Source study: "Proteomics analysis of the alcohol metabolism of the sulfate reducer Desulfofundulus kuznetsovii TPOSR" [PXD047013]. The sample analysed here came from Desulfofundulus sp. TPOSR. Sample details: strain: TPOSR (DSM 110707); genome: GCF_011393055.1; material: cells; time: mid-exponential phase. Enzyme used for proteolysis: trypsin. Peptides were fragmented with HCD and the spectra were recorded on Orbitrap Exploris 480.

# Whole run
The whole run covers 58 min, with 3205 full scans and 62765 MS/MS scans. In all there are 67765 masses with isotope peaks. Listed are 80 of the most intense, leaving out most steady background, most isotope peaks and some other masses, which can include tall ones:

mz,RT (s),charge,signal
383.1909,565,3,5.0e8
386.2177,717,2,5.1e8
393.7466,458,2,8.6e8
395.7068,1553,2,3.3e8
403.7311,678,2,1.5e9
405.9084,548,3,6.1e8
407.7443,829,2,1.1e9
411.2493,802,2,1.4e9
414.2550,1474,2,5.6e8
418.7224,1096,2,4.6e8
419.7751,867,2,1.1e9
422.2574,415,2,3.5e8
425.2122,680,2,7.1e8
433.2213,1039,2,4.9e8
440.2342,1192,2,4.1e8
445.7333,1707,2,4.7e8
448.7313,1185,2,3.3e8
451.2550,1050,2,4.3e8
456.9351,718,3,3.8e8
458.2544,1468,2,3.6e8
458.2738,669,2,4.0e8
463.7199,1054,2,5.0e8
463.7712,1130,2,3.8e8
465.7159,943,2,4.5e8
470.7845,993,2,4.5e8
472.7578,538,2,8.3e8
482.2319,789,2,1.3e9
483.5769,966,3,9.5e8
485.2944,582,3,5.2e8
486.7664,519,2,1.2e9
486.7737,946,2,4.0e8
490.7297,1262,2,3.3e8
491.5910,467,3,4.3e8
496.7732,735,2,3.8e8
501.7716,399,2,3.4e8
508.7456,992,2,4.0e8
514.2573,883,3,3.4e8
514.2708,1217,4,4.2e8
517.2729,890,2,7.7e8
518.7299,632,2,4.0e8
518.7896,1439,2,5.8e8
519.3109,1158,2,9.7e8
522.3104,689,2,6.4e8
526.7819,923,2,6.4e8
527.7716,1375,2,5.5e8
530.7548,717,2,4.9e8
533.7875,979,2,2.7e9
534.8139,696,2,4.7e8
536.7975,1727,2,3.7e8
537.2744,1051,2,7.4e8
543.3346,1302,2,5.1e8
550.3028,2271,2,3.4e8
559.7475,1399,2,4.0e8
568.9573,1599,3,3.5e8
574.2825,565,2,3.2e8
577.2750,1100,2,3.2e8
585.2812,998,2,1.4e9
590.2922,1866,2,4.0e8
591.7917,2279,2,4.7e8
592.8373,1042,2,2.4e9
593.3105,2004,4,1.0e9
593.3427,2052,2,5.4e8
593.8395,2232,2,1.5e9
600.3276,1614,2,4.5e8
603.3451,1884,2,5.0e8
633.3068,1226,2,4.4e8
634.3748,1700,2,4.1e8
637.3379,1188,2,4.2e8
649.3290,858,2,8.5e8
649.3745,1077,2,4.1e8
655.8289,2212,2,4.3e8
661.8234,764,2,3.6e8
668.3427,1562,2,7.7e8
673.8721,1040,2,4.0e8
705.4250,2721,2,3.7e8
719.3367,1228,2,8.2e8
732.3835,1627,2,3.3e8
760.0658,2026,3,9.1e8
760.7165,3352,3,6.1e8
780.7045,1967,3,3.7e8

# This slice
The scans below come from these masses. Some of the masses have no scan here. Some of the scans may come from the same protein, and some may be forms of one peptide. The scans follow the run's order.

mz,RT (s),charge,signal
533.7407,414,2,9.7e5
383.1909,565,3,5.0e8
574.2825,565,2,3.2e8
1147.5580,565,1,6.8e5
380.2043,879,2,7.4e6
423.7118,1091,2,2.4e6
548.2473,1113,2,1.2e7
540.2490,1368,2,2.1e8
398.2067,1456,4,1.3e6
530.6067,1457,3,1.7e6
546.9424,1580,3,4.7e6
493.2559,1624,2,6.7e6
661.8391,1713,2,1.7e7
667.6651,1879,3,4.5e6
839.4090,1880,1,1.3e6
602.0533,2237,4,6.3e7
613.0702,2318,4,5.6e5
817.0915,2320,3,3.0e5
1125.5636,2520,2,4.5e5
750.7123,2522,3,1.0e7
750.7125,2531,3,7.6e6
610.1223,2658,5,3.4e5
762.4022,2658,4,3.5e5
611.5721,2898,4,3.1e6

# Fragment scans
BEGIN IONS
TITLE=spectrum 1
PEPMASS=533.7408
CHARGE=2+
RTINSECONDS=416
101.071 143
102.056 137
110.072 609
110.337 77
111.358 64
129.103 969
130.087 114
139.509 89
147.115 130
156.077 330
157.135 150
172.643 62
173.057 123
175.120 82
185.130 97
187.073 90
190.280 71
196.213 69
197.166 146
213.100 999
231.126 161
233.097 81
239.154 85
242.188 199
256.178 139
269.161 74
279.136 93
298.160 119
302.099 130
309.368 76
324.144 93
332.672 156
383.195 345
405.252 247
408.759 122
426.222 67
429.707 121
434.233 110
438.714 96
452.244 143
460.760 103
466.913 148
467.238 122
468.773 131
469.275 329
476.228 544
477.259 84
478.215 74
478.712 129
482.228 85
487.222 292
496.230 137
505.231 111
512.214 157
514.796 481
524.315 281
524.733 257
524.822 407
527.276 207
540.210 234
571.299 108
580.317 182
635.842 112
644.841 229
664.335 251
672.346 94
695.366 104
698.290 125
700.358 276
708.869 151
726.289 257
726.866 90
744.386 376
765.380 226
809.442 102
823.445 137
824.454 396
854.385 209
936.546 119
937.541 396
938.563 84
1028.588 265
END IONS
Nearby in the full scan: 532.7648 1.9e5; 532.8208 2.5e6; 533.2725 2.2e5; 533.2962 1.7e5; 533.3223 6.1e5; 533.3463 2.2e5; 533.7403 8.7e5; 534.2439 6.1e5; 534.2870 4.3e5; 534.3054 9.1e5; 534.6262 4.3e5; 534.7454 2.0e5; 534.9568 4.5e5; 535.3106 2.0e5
Peptide call: DGETHWKHG 0.99
Source protein: Dissimilatory sulfite reductase alpha subunit (SAMN02745219_00872, A0A1M6D9M2, Desulfofundulus thermosubterraneus)
Matched peaks:
y(2) 213.100
y(4) 527.276
y(5) 664.335
y(5)^2 332.672
y(6) 765.380
y(6)^2 383.195
y(8)^2 476.228
b(2) 173.057
b(3) 302.099
b(5) 540.210
b(6) 726.289
b(7) 854.385
b(8)^2 496.230
y(7)-18^2 438.714
b(8)-18^2 487.222
a(5) 512.214
a(6) 698.290
parent-18^2 524.733
int. HWK 452.244
Imm-E 102.056
Imm-H 110.072

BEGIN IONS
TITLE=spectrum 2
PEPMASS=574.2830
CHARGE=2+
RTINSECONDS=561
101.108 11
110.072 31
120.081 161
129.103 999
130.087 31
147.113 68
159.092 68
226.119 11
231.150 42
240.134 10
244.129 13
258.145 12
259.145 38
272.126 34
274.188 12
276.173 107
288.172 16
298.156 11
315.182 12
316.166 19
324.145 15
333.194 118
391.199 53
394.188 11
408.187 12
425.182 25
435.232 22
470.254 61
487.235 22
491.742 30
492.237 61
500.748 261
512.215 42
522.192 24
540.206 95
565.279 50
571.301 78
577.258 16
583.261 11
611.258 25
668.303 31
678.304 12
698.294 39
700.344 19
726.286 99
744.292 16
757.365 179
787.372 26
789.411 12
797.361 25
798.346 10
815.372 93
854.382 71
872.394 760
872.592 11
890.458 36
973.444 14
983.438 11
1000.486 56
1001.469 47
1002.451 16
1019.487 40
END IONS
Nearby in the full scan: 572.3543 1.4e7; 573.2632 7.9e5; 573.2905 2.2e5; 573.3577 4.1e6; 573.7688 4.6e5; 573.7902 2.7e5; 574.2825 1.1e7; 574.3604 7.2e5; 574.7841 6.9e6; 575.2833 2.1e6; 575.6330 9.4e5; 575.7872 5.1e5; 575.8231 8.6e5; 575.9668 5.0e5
Peptide call: FKDGETHWK 0.99
Source protein: Dissimilatory sulfite reductase alpha subunit (SAMN02745219_00872, A0A1M6D9M2, Desulfofundulus thermosubterraneus)
Matched peaks:
y(1) 147.113
y(2) 333.194
y(3) 470.254
y(4) 571.301
y(5) 700.344
y(6) 757.365
y(7) 872.394
y(8) 1000.486
y(8)^2 500.748
b(2) 276.173
b(3) 391.199
b(7) 815.372
b(7)^2 408.187
y(1)-18 129.103
y(1)-17 130.087
y(2)-18 315.182
y(2)-17 316.166
y(7)-18 854.382
y(8)-18^2 491.742
y(8)-17^2 492.237
b(2)-17 259.145
b(7)-18 797.361
b(7)-17 798.346
b(8)-18 983.438
a(7) 787.372
parent-18^2 565.279
int. KD 244.129
int. HW 324.145
int. GETH 425.182
Imm-K 101.108
Imm-H 110.072
Imm-F 120.081
Imm-W 159.092

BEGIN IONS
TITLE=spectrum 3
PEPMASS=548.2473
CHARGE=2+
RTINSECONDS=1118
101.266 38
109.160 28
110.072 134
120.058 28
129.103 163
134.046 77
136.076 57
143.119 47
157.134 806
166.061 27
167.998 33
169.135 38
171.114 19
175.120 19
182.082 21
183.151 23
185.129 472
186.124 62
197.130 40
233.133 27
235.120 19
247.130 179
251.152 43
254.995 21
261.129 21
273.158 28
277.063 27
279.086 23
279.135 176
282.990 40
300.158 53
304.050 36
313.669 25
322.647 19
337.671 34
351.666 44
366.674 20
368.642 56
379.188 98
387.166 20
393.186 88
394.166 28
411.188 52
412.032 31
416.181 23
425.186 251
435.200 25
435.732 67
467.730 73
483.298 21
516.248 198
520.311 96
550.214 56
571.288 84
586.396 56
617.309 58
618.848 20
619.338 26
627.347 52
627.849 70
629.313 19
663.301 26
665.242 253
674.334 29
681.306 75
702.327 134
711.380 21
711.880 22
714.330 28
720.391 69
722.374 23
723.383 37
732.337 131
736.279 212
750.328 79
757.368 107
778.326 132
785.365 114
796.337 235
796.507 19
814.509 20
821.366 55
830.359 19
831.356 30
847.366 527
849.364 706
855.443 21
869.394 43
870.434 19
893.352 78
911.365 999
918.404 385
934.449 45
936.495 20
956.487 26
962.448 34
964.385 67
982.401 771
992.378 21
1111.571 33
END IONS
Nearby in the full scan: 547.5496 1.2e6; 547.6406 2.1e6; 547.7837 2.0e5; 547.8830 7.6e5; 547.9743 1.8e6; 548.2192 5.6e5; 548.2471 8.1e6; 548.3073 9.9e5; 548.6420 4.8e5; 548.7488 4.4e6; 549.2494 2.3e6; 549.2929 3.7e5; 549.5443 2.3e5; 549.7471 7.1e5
Peptide call: LADDRMM(ox)ID 0.99
Source protein: Dissimilatory sulfite reductase alpha subunit (SAMN02745219_00872, A0A1M6D9M2, Desulfofundulus thermosubterraneus)
Matched peaks:
y(1) 134.046
y(2) 247.130
y(3) 394.166
y(5) 681.306
y(6) 796.337
y(7) 911.365
y(8) 982.401
b(2) 185.129
b(3) 300.158
b(5) 571.288
b(6) 702.327
b(6)^2 351.666
b(7) 849.364
b(7)^2 425.186
b(8) 962.448
y(5)-64 617.309
y(5)-18 663.301
y(6)-64 732.337
y(6)-18 778.326
y(7)-64 847.366
y(7)-18 893.352
y(8)-64 918.404
y(8)-18 964.385
b(7)-64 785.365
b(7)-18 831.356
b(7)-18^2 416.181
a(2) 157.134
a(6) 674.334
a(7) 821.366
a(8) 934.449
parent-64^2 516.248
int. M(ox)I-28 233.133
int. M(ox)I 261.129
int. MM(ox) 279.086
int. DDR 387.166
int. DRMM(ox) 550.214

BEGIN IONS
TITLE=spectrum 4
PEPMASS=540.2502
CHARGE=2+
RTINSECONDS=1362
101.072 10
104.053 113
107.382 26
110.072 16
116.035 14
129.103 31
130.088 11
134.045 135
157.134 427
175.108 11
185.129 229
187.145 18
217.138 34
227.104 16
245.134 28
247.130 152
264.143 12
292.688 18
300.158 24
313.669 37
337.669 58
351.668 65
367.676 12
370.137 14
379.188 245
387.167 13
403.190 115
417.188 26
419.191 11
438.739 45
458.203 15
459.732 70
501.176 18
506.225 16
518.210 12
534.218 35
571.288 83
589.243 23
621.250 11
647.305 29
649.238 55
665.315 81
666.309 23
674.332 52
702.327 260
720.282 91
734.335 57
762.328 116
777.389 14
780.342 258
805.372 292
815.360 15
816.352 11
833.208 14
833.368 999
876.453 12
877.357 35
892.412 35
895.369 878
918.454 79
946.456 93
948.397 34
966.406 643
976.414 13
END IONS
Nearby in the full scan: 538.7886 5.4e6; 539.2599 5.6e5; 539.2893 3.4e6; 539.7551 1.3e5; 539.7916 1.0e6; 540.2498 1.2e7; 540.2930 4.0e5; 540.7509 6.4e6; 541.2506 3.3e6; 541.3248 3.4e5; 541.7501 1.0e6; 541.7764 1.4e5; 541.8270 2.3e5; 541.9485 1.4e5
Compared with scan 3, this peptide measures about 15.99 Da lighter. Recurring here: scan 3's b(2), b(3), b(5), b(6), b(6)^2, y(1) and y(2). Moved by the same mass, divided by the ion's charge: scan 3's b(7) to 833.368, b(7)^2 to 417.188, b(8) to 946.456, y(5) to 665.315, y(6) to 780.342.
Peptide call: LADDRMMID 0.99
Source protein: Dissimilatory sulfite reductase alpha subunit (SAMN02745219_00872, A0A1M6D9M2, Desulfofundulus thermosubterraneus)
Matched peaks:
y(1) 134.045
y(2) 247.130
y(5) 665.315
y(6) 780.342
y(7) 895.369
y(8) 966.406
b(2) 185.129
b(3) 300.158
b(5) 571.288
b(6) 702.327
b(6)^2 351.668
b(7) 833.368
b(7)^2 417.188
b(8) 946.456
y(1)-18 116.035
y(5)-18 647.305
y(6)-18 762.328
y(7)-18 877.357
y(8)-18 948.397
b(7)-18 815.360
a(2) 157.134
a(6) 674.332
a(7) 805.372
a(8) 918.454
int. MI-28 217.138
int. MI 245.134
int. DDR 387.167
int. RMM 419.191
int. ADDR 458.203
int. DRMM 534.218
Imm-M 104.053

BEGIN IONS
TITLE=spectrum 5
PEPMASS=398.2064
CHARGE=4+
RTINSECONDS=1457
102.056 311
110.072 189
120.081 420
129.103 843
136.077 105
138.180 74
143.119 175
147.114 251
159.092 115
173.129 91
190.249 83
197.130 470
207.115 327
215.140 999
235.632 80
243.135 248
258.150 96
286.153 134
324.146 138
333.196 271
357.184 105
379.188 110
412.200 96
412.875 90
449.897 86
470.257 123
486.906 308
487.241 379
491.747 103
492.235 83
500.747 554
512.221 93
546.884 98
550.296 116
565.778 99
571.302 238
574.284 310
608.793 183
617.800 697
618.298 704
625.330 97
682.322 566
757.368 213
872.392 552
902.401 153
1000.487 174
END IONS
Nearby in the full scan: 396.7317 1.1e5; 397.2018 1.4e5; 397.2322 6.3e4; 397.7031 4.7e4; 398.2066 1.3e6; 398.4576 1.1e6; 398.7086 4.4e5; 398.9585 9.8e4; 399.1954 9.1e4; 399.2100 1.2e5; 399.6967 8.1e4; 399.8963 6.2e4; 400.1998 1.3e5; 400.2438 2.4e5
Against scan 2, this peptide measures about 442.25 Da heavier. The peaks in common include that scan's y(1), y(2), y(3), y(4), y(6), y(7), y(8) and y(8)^2.
Peptide call: LELSFKDGETHWK 0.99
Source protein: Dissimilatory sulfite reductase alpha subunit (SAMN02745219_00872, A0A1M6D9M2, Desulfofundulus thermosubterraneus)
Matched peaks:
y(1) 147.114
y(2) 333.196
y(3) 470.257
y(3)^2 235.632
y(4) 571.302
y(4)^2 286.153
y(6) 757.368
y(6)^2 379.188
y(7) 872.392
y(8) 1000.487
y(8)^2 500.747
y(9)^2 574.284
y(10)^2 617.800
y(10)^3 412.200
y(11)^3 449.897
b(2) 243.135
y(1)-18 129.103
y(5)-18 682.322
y(8)-18^2 491.747
y(8)-17^2 492.235
y(9)-17^2 565.778
y(10)-18^2 608.793
a(2) 215.140
int. HW 324.146
Imm-E 102.056
Imm-H 110.072
Imm-F 120.081
Imm-W 159.092
y(10)^2+i 618.298

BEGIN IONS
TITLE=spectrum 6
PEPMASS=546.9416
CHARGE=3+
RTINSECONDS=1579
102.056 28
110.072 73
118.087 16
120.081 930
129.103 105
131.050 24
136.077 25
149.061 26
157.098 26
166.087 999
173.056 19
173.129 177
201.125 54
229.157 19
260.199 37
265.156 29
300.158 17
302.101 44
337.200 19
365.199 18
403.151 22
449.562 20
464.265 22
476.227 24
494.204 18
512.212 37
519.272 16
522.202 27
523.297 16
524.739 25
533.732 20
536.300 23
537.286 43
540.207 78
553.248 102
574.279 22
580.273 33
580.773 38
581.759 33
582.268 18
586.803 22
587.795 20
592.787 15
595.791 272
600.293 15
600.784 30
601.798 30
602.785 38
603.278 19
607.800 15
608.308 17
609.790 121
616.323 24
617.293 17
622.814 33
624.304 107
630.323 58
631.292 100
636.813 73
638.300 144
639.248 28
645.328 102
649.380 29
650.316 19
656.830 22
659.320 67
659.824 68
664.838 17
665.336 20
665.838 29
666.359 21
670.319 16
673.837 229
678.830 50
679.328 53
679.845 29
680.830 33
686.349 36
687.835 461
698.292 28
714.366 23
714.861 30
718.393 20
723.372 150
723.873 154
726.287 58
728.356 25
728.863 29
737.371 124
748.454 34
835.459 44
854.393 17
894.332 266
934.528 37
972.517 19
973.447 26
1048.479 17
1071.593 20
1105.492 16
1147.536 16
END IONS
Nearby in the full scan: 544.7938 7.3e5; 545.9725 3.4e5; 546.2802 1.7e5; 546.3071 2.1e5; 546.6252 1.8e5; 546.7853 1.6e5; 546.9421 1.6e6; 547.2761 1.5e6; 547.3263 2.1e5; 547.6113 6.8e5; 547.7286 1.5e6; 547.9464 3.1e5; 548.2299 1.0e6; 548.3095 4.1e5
Relative to scan 1, the neutral mass is about 572.34 Da heavier. Recurring here: that scan's b(2), b(3), b(5), b(6) and b(7).
Peptide call: DGETHWKHGGIVGVF 0.99
Source protein: Dissimilatory sulfite reductase alpha subunit (SAMN02745219_00872, A0A1M6D9M2, Desulfofundulus thermosubterraneus)
Matched peaks:
y(1) 166.087
y(2) 265.156
b(2) 173.056
b(3) 302.101
b(4) 403.151
b(5) 540.207
b(6) 726.287
b(7) 854.393
b(9) 1048.479
b(9)^2 524.739
b(10) 1105.492
b(10)^2 553.248
b(11)^2 609.790
b(12)^2 659.320
b(13)^2 687.835
b(14)^2 737.371
b(5)-18 522.202
b(8)-18 973.447
b(11)-18^2 600.784
b(12)-18^2 650.316
b(13)-18^2 678.830
b(13)-17^2 679.328
b(14)-18^2 728.356
b(14)-17^2 728.863
a(5) 512.212
a(6) 698.292
int. VG-28 129.103
int. VG 157.098
int. HGGI 365.199
Imm-E 102.056
Imm-H 110.072
Imm-F 120.081
b(12)^2+i 659.824

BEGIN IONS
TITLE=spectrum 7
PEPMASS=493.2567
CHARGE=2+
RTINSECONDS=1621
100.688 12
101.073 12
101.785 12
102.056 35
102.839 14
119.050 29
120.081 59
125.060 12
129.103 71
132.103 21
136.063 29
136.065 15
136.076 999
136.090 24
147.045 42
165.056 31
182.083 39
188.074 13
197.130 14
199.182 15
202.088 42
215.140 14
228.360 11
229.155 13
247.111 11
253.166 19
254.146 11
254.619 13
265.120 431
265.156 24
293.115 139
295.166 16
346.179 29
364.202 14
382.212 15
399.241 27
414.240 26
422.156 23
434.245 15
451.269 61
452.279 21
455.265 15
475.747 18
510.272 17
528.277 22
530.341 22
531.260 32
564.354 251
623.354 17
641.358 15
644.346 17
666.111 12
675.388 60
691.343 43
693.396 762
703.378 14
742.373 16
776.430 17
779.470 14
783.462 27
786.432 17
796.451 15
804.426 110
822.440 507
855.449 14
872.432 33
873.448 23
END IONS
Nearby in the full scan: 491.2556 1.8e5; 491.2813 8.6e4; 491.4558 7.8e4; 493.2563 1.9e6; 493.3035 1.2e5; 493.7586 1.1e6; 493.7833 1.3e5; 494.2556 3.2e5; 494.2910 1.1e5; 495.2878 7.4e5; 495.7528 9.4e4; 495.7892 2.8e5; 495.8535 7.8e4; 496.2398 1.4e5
Peptide call: YEELRIY 0.99
Source protein: Dissimilatory sulfite reductase alpha subunit (SAMN02745219_00872, A0A1M6D9M2, Desulfofundulus thermosubterraneus)
Matched peaks:
y(1) 182.083
y(2) 295.166
y(3) 451.269
y(4) 564.354
y(5) 693.396
y(6) 822.440
b(2) 293.115
b(3) 422.156
b(5) 691.343
b(5)^2 346.179
b(6) 804.426
y(3)-17 434.245
y(5)-18 675.388
a(2) 265.120
a(6) 776.430
int. EELR 528.277
Imm-E 102.056
Imm-Y 136.076

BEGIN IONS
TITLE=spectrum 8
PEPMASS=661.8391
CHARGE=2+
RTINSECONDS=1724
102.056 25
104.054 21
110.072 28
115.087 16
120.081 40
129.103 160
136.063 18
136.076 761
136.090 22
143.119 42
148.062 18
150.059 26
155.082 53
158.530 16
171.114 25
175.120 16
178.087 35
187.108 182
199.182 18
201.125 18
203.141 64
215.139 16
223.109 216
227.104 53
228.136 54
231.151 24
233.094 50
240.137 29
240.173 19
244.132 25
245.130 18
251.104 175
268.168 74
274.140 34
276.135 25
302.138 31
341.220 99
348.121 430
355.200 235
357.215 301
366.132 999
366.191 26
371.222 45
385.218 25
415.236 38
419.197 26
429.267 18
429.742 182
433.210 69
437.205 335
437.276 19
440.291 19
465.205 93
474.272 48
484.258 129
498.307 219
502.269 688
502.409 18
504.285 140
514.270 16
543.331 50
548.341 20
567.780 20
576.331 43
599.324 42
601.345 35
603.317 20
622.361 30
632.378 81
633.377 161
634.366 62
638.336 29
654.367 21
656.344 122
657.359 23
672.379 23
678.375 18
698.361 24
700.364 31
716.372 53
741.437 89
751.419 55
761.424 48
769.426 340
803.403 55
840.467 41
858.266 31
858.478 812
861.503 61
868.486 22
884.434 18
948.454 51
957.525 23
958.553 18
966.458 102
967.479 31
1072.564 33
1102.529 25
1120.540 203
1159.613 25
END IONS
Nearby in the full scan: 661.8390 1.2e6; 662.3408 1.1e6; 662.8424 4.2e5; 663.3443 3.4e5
Peptide call: YSDVPEKFPGIA 0.99
Source protein: Dissimilatory sulfite reductase alpha subunit (SAMN02745219_00872, A0A1M6D9M2, Desulfofundulus thermosubterraneus)
Matched peaks:
y(2) 203.141
y(4) 357.215
y(5) 504.285
y(6) 632.378
y(7) 761.424
y(8) 858.478
y(8)^2 429.742
y(10) 1072.564
y(11) 1159.613
b(2) 251.104
b(3) 366.132
b(4) 465.205
b(8) 966.458
b(10) 1120.540
y(8)-18 840.467
b(2)-18 233.094
b(3)-18 348.121
b(8)-18 948.454
b(10)-18 1102.529
a(2) 223.109
a(4) 437.205
int. GI-28 143.119
int. PG 155.082
int. GI 171.114
int. PE 227.104
int. FP 245.130
int. PGI 268.168
int. SDV 302.138
int. PEK 355.200
int. FPGI 415.236
int. PEKF 502.269
int. PEKFP 599.324
int. PEKFPG 656.344
Imm-E 102.056
Imm-F 120.081
Imm-Y 136.076

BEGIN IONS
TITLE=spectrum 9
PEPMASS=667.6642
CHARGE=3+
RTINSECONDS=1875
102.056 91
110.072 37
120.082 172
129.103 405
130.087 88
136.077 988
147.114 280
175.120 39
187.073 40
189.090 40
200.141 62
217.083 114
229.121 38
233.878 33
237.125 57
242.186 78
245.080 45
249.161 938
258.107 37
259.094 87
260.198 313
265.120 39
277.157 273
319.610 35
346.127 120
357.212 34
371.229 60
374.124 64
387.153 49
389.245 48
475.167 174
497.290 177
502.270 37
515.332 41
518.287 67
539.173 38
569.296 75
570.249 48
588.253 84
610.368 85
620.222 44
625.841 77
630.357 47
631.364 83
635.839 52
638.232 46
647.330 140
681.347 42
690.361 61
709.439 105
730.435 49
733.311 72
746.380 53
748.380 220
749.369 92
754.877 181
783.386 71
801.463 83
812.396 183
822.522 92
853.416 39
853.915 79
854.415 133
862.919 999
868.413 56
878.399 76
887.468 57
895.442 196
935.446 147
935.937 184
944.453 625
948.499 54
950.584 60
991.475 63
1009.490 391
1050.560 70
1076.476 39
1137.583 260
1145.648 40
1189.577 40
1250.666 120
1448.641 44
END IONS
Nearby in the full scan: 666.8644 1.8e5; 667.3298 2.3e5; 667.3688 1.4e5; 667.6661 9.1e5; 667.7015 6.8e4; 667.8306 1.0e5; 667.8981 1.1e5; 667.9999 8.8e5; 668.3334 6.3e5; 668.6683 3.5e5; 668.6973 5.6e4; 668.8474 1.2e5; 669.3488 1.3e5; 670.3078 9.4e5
Peptide call: IYTDEELKNFTEEELK 0.99
Source protein: Dissimilatory sulfite reductase alpha subunit (SAMN02745219_00872, A0A1M6D9M2, Desulfofundulus thermosubterraneus)
Matched peaks:
y(1) 147.114
y(2) 260.198
y(3) 389.245
y(4) 518.287
y(5) 647.330
y(6) 748.380
y(7) 895.442
y(8) 1009.490
y(9) 1137.583
y(9)^2 569.296
y(10) 1250.666
y(10)^2 625.841
y(11)^2 690.361
y(12)^2 754.877
y(13)^2 812.396
y(14)^2 862.919
y(15)^2 944.453
b(2) 277.157
y(1)-18 129.103
y(1)-17 130.087
y(2)-18 242.186
y(3)-18 371.229
y(8)-18 991.475
y(11)-18^2 681.347
y(14)-18^2 853.915
y(14)-17^2 854.415
y(15)-18^2 935.446
y(15)-17^2 935.937
b(6)-18 733.311
a(2) 249.161
int. TD-28 189.090
int. TD 217.083
int. YT-28 237.125
int. DE 245.080
int. EE 259.094
int. YT 265.120
int. TDE 346.127
int. DEE 374.124
int. TDEE 475.167
Imm-E 102.056
Imm-F 120.082
Imm-Y 136.077

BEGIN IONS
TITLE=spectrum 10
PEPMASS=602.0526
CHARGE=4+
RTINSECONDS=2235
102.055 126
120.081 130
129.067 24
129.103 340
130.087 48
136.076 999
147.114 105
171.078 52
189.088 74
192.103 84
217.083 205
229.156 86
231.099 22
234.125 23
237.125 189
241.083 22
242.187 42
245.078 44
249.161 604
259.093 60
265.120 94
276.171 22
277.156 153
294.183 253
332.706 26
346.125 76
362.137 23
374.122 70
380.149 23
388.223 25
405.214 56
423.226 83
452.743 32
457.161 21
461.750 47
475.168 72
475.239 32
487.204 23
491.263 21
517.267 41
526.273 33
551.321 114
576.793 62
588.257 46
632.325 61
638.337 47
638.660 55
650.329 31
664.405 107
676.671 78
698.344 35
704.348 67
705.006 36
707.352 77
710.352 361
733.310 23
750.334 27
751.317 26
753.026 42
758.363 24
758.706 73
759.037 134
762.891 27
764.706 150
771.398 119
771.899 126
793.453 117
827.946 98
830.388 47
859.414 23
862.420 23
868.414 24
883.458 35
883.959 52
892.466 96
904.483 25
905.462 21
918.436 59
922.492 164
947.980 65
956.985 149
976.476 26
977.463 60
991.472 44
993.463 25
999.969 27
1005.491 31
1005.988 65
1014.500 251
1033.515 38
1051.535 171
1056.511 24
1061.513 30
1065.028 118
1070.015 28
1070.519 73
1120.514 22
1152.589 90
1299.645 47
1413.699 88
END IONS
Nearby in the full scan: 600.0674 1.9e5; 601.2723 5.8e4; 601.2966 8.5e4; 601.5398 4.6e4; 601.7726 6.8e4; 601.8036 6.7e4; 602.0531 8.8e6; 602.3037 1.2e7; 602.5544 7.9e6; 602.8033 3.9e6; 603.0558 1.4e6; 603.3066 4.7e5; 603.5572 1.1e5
Relative to scan 9, this peptide measures about 404.21 Da heavier. The peaks in common include scan 9's b(2) and y(1). Moved by the same mass: scan 9's y(2) to 664.405 (y(5) here), y(3) to 793.453 (y(6) here), y(4) to 922.492 (y(7) here), y(5) to 1051.535 (y(8) here), y(6) to 1152.589 (y(9) here).
Peptide call: IYTDEELKNFTEEELKEFK 0.99
Source protein: Dissimilatory sulfite reductase alpha subunit (SAMN02745219_00872, A0A1M6D9M2, Desulfofundulus thermosubterraneus)
Matched peaks:
y(1) 147.114
y(2) 294.183
y(3) 423.226
y(4) 551.321
y(5) 664.405
y(5)^2 332.706
y(6) 793.453
y(7) 922.492
y(7)^2 461.750
y(8) 1051.535
y(8)^2 526.273
y(9) 1152.589
y(9)^2 576.793
y(10) 1299.645
y(10)^2 650.329
y(11) 1413.699
y(11)^2 707.352
y(12)^2 771.398
y(13)^2 827.946
y(14)^2 892.466
y(15)^2 956.985
y(16)^2 1014.500
y(16)^3 676.671
y(17)^2 1065.028
y(17)^3 710.352
y(18)^3 764.706
b(2) 277.156
b(6) 751.317
b(17)^2 1056.511
y(1)-18 129.103
y(1)-17 130.087
y(2)-18 276.171
y(3)-18 405.214
y(6)-18^2 388.223
y(7)-18 904.483
y(7)-17 905.462
y(7)-18^2 452.743
y(8)-18 1033.515
y(8)-18^2 517.267
y(11)-18^2 698.344
y(12)-17^2 762.891
y(14)-18^2 883.458
y(14)-17^2 883.959
y(15)-18^2 947.980
y(16)-18^2 1005.491
y(16)-17^2 1005.988
b(6)-18 733.310
a(2) 249.161
int. TD-28 189.088
int. TD 217.083
int. TE 231.099
int. YT-28 237.125
int. EE-18 241.083
int. LK 242.187
int. DE 245.078
int. EE 259.093
int. YT 265.120
int. TDE 346.125
int. YTD-18 362.137
int. DEE 374.122
int. YTD 380.149
int. TDEE 475.168
int. DEEL 487.204
int. KNFT 491.263
Imm-E 102.055
Imm-F 120.081
Imm-Y 136.076
y(12)^2+i 771.899

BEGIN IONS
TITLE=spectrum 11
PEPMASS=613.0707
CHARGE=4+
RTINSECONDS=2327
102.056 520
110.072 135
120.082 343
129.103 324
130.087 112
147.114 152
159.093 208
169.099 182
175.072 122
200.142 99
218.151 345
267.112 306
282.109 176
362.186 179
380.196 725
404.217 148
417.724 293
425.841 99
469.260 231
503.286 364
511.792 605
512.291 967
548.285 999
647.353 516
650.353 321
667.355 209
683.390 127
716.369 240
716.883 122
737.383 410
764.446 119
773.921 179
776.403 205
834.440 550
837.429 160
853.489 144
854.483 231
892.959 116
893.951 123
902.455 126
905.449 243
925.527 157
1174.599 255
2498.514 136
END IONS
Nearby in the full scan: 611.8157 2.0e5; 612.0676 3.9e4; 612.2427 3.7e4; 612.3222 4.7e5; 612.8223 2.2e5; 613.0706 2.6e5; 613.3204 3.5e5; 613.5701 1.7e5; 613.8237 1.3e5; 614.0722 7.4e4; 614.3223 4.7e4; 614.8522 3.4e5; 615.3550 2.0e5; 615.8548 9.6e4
Peptide call: HEIPAVEELEKGPWPSFVADAK 0.99
Source protein: Dissimilatory sulfite reductase alpha subunit (SAMN02745219_00872, A0A1M6D9M2, Desulfofundulus thermosubterraneus)
Matched peaks:
y(1) 147.114
y(2) 218.151
y(4) 404.217
y(5) 503.286
y(6) 650.353
y(7) 737.383
y(8) 834.440
y(8)^2 417.724
y(11) 1174.599
y(13)^2 716.369
y(15)^2 837.429
b(2) 267.112
b(3) 380.196
b(5) 548.285
b(6) 647.353
b(7) 776.403
b(8) 905.449
y(1)-18 129.103
y(1)-17 130.087
y(2)-18 200.142
y(16)-18^2 892.959
b(3)-18 362.186
int. PA 169.099
int. KGPW 469.260
Imm-E 102.056
Imm-H 110.072
Imm-F 120.082
Imm-W 159.093

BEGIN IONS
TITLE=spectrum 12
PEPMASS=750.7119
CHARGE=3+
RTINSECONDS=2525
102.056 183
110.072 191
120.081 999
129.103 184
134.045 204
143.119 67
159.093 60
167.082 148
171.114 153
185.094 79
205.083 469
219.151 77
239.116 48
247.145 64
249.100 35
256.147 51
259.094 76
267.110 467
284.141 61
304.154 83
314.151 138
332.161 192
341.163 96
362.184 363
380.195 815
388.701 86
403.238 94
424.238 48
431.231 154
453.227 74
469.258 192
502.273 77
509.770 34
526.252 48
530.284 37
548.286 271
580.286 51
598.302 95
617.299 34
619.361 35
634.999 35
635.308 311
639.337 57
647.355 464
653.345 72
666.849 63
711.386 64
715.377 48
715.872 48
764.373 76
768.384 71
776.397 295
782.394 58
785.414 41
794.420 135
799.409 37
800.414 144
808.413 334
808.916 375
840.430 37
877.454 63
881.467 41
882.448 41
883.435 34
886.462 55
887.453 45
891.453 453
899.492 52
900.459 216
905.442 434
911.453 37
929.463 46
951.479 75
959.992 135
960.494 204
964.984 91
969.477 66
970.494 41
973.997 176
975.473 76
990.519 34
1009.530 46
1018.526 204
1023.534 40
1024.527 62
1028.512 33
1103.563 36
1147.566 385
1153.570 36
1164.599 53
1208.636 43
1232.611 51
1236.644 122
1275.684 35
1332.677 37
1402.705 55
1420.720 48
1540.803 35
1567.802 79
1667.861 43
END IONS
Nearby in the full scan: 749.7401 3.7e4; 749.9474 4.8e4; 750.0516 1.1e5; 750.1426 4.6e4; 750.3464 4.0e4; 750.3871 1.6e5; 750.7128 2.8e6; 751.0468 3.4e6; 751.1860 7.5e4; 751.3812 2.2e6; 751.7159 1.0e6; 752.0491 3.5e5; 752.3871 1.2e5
Relative to scan 11, the neutral mass is about 199.14 Da lighter. Recurring here: that scan's b(2), b(3), b(5), b(6), b(7) and b(8). Shifted by that mass: scan 11's y(4) to 205.083 (y(2) here), y(5) to 304.154 (y(3) here), y(8) to 635.308 (y(6) here), y(11) to 975.473 (y(9) here).
Peptide call: HEIPAVEELEKGPWPSFVAD 0.99
Source protein: Dissimilatory sulfite reductase alpha subunit (SAMN02745219_00872, A0A1M6D9M2, Desulfofundulus thermosubterraneus)
Matched peaks:
y(1) 134.045
y(2) 205.083
y(3) 304.154
y(6) 635.308
y(9) 975.473
y(10) 1103.563
y(11) 1232.611
y(16)^2 887.453
b(2) 267.110
b(3) 380.195
b(5) 548.286
b(6) 647.355
b(7) 776.397
b(7)^2 388.701
b(8) 905.442
b(8)^2 453.227
b(9) 1018.526
b(9)^2 509.770
b(10) 1147.566
b(11) 1275.684
b(12) 1332.677
b(12)^2 666.849
b(13)^2 715.377
b(14)^2 808.413
b(16)^2 900.459
b(17)^2 973.997
b(18)^2 1023.534
y(6)-18 617.299
b(2)-18 249.100
b(3)-18 362.184
b(5)-18 530.284
b(14)-18^2 799.409
b(16)-18^2 891.453
b(17)-18^2 964.984
a(2) 239.116
a(6) 619.361
int. AV-28 143.119
int. PS-18 167.082
int. AV 171.114
int. PS 185.094
int. FV-28 219.151
int. FV 247.145
int. PW-28 256.147
int. EE 259.094
int. PW 284.141
int. PSF-18 314.151
int. PSF 332.161
int. GPW 341.163
int. PSFV 431.231
int. KGPW 469.258
int. PSFVA 502.273
int. PAVEE 526.252
int. PAVEEL 639.337
Imm-E 102.056
Imm-H 110.072
Imm-F 120.081
Imm-W 159.093
b(14)^2+i 808.916

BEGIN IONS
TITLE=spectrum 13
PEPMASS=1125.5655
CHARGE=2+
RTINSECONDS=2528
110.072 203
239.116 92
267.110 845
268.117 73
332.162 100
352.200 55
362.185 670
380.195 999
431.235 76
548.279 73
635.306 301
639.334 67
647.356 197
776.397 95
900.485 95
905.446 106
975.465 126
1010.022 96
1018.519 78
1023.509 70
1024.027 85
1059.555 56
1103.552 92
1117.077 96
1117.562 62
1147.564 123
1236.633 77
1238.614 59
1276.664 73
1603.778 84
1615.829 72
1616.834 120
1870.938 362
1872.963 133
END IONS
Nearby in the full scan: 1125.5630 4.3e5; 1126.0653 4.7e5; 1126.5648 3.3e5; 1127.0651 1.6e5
The same neutral mass as scan 12, in a different charge state and at about the same time. The peaks in common include scan 12's b(6), b(7), b(8), b(9), b(10), y(6), y(9) and y(10).
Peptide call: HEIPAVEELEKGPWPSFVAD 0.99
Source protein: Dissimilatory sulfite reductase alpha subunit (SAMN02745219_00872, A0A1M6D9M2, Desulfofundulus thermosubterraneus)
Matched peaks:
y(6) 635.306
y(9) 975.465
y(10) 1103.552
y(14) 1603.778
y(17) 1870.938
b(2) 267.110
b(3) 380.195
b(5) 548.279
b(6) 647.356
b(7) 776.397
b(8) 905.446
b(9) 1018.519
b(10) 1147.564
b(14) 1615.829
b(18)^2 1023.509
b(3)-18 362.185
a(2) 239.116
a(3) 352.200
int. PSF 332.162
int. PAVEEL 639.334
Imm-H 110.072
b(14)+i 1616.834

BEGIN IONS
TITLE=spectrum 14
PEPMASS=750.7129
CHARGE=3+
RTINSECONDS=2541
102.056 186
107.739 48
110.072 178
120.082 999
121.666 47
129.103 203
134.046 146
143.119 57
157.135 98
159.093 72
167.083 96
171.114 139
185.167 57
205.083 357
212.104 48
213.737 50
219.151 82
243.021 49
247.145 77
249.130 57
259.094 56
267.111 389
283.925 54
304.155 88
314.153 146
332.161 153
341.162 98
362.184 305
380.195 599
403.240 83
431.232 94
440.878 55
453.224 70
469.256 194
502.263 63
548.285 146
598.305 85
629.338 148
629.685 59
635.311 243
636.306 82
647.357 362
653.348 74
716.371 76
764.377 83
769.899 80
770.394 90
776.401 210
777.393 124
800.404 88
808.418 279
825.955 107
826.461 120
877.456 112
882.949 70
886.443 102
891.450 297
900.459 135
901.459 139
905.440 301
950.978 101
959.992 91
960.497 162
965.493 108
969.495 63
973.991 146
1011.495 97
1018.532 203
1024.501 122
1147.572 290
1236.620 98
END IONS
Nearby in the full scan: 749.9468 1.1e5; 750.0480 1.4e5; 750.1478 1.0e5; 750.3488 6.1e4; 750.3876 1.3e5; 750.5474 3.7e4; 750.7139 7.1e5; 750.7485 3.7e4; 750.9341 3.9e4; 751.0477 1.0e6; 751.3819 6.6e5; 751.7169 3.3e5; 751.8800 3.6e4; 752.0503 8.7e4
The same neutral mass as scan 13, at another charge and at about the same time. Recurring here: that scan's b(3), b(5), b(6), b(7), b(8), b(9), b(10) and y(6).
Peptide call: HEIPAVEELEKGPWPSFVAD 0.99
Source protein: Dissimilatory sulfite reductase alpha subunit (SAMN02745219_00872, A0A1M6D9M2, Desulfofundulus thermosubterraneus)
Matched peaks:
y(1) 134.046
y(2) 205.083
y(3) 304.155
y(6) 635.311
b(2) 267.111
b(3) 380.195
b(5) 548.285
b(6) 647.357
b(7) 776.401
b(8) 905.440
b(8)^2 453.224
b(9) 1018.532
b(10) 1147.572
b(14)^2 808.418
b(16)^2 900.459
b(17)^2 973.991
b(3)-18 362.184
b(6)-18 629.338
b(16)-18^2 891.450
b(17)-17^2 965.493
int. AV-28 143.119
int. AV 171.114
int. FV-28 219.151
int. FV 247.145
int. EE 259.094
int. PSF-18 314.153
int. PSF 332.161
int. GPW 341.162
int. PSFV 431.232
int. KGPW 469.256
Imm-E 102.056
Imm-H 110.072
Imm-F 120.082
Imm-W 159.093

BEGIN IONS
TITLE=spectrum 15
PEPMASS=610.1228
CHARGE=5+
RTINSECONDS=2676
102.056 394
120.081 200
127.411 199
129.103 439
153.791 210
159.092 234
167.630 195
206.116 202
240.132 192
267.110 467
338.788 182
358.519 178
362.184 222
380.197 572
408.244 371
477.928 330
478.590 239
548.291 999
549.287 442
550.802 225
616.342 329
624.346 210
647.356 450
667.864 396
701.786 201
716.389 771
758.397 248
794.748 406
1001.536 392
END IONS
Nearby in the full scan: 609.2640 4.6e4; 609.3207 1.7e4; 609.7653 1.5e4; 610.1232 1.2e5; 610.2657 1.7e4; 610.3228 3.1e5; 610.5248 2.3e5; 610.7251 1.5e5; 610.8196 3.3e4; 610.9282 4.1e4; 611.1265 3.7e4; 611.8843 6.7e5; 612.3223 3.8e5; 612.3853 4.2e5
Relative to scan 11, the neutral mass is about 597.32 Da heavier. Shared peaks include that scan's b(2), b(3), b(5) and b(6). Shifted by that mass, divided by the ion's charge: that scan's y(4) to 1001.536 (y(9) here), y(8)^2 to 716.389 (y(13)^2 here).
Peptide call: HEIPAVEELEKGPWPSFVADAKQEALR 0.90
Source protein: Dissimilatory sulfite reductase alpha subunit (SAMN02745219_00872, A0A1M6D9M2, Desulfofundulus thermosubterraneus)
Matched peaks:
y(5) 616.342
y(7)^2 408.244
y(9) 1001.536
y(10)^2 550.802
y(11)^2 624.346
y(12)^2 667.864
y(13)^2 716.389
y(13)^3 477.928
b(2) 267.110
b(3) 380.197
b(5) 548.291
b(6) 647.356
b(3)-18 362.184
b(7)-18 758.397
Imm-E 102.056
Imm-F 120.081
Imm-W 159.092

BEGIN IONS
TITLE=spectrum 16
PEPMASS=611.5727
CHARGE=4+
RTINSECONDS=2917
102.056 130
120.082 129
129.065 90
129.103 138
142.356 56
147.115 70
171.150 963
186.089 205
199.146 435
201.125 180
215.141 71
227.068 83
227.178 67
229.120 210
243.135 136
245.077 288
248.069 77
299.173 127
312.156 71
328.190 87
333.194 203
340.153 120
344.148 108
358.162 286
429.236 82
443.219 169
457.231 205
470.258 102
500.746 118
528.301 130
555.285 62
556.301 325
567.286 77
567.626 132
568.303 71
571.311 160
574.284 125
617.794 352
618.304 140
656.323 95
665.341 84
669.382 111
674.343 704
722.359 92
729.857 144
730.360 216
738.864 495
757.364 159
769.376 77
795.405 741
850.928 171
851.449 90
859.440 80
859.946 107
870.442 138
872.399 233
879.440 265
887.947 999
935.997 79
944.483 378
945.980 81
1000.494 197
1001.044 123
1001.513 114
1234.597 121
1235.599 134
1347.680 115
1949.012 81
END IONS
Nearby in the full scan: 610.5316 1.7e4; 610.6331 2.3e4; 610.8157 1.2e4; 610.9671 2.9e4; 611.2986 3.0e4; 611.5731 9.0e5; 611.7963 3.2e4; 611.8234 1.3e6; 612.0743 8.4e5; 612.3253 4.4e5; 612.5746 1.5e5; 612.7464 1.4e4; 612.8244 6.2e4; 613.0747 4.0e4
Against scan 5, this peptide measures about 853.47 Da heavier. The peaks in common include scan 5's y(3), y(4), y(6), y(7), y(8), y(8)^2, y(9)^2 and y(10)^2.
Peptide call: VVEDLLGQLELSFKDGETHWK 0.99
Source protein: Dissimilatory sulfite reductase alpha subunit (SAMN02745219_00872, A0A1M6D9M2, Desulfofundulus thermosubterraneus)
Matched peaks:
y(1) 147.115
y(2) 333.194
y(3) 470.258
y(4) 571.311
y(6) 757.364
y(7) 872.399
y(8) 1000.494
y(8)^2 500.746
y(9)^2 574.284
y(10) 1234.597
y(10)^2 617.794
y(11) 1347.680
y(11)^2 674.343
y(12)^2 738.864
y(13)^2 795.405
y(14)^2 859.440
y(15)^2 887.947
y(16)^2 944.483
y(17)^2 1001.044
b(2) 199.146
b(3) 328.190
b(4) 443.219
b(5) 556.301
b(6) 669.382
y(1)-18 129.103
y(11)-18^2 665.341
y(12)-18^2 729.857
y(12)-17^2 730.360
y(14)-17^2 850.928
y(15)-17^2 879.440
a(2) 171.150
int. GQ 186.089
int. LS 201.125
int. LE-28 215.141
int. ED-18 227.068
int. LL 227.178
int. VE 229.120
int. LE 243.135
int. ED 245.077
int. LGQ 299.173
int. EDL-18 340.153
int. VED 344.148
int. EDL 358.162
int. VEDL 457.231
Imm-E 102.056
Imm-F 120.082
y(14)^2+i 859.946
y(10)+i 1235.599

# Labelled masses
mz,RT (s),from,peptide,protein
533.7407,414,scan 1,DGETHWKHG,Dissimilatory sulfite reductase alpha subunit (A0A1M6D9M2)
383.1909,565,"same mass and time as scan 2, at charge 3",FKDGETHWK,Dissimilatory sulfite reductase alpha subunit (A0A1M6D9M2)
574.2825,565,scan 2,FKDGETHWK,Dissimilatory sulfite reductase alpha subunit (A0A1M6D9M2)
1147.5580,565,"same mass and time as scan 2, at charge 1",FKDGETHWK,Dissimilatory sulfite reductase alpha subunit (A0A1M6D9M2)
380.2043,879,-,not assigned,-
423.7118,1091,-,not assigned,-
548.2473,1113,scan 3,LADDRMM(ox)ID,Dissimilatory sulfite reductase alpha subunit (A0A1M6D9M2)
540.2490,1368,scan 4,LADDRMMID,Dissimilatory sulfite reductase alpha subunit (A0A1M6D9M2)
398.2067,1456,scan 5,LELSFKDGETHWK,Dissimilatory sulfite reductase alpha subunit (A0A1M6D9M2)
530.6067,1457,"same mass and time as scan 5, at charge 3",LELSFKDGETHWK,Dissimilatory sulfite reductase alpha subunit (A0A1M6D9M2)
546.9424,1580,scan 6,DGETHWKHGGIVGVF,Dissimilatory sulfite reductase alpha subunit (A0A1M6D9M2)
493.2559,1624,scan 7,YEELRIY,Dissimilatory sulfite reductase alpha subunit (A0A1M6D9M2)
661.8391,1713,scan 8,YSDVPEKFPGIA,Dissimilatory sulfite reductase alpha subunit (A0A1M6D9M2)
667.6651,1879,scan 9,IYTDEELKNFTEEELK,Dissimilatory sulfite reductase alpha subunit (A0A1M6D9M2)
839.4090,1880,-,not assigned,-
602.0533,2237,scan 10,IYTDEELKNFTEEELKEFK,Dissimilatory sulfite reductase alpha subunit (A0A1M6D9M2)
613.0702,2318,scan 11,HEIPAVEELEKGPWPSFVADAK,Dissimilatory sulfite reductase alpha subunit (A0A1M6D9M2)
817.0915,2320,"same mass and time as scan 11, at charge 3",HEIPAVEELEKGPWPSFVADAK,Dissimilatory sulfite reductase alpha subunit (A0A1M6D9M2)
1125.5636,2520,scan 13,HEIPAVEELEKGPWPSFVAD,Dissimilatory sulfite reductase alpha subunit (A0A1M6D9M2)
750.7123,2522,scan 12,HEIPAVEELEKGPWPSFVAD,Dissimilatory sulfite reductase alpha subunit (A0A1M6D9M2)
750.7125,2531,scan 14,HEIPAVEELEKGPWPSFVAD,Dissimilatory sulfite reductase alpha subunit (A0A1M6D9M2)
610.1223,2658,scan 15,HEIPAVEELEKGPWPSFVADAKQEALR,Dissimilatory sulfite reductase alpha subunit (A0A1M6D9M2)
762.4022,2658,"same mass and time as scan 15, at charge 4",HEIPAVEELEKGPWPSFVADAKQEALR,Dissimilatory sulfite reductase alpha subunit (A0A1M6D9M2)
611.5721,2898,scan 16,VVEDLLGQLELSFKDGETHWK,Dissimilatory sulfite reductase alpha subunit (A0A1M6D9M2)

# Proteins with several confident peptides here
- Scans 1, 2, 3, 4, 5, 6, 7, 8, 9, 10, 11, 12, 13, 14, 15 and 16: 13 peptides of Dissimilatory sulfite reductase alpha subunit (SAMN02745219_00872, A0A1M6D9M2, Desulfofundulus thermosubterraneus). These scans cover residues 13-36, 39-65, 69-77, 80-108 and 118-129 of its 471 residues.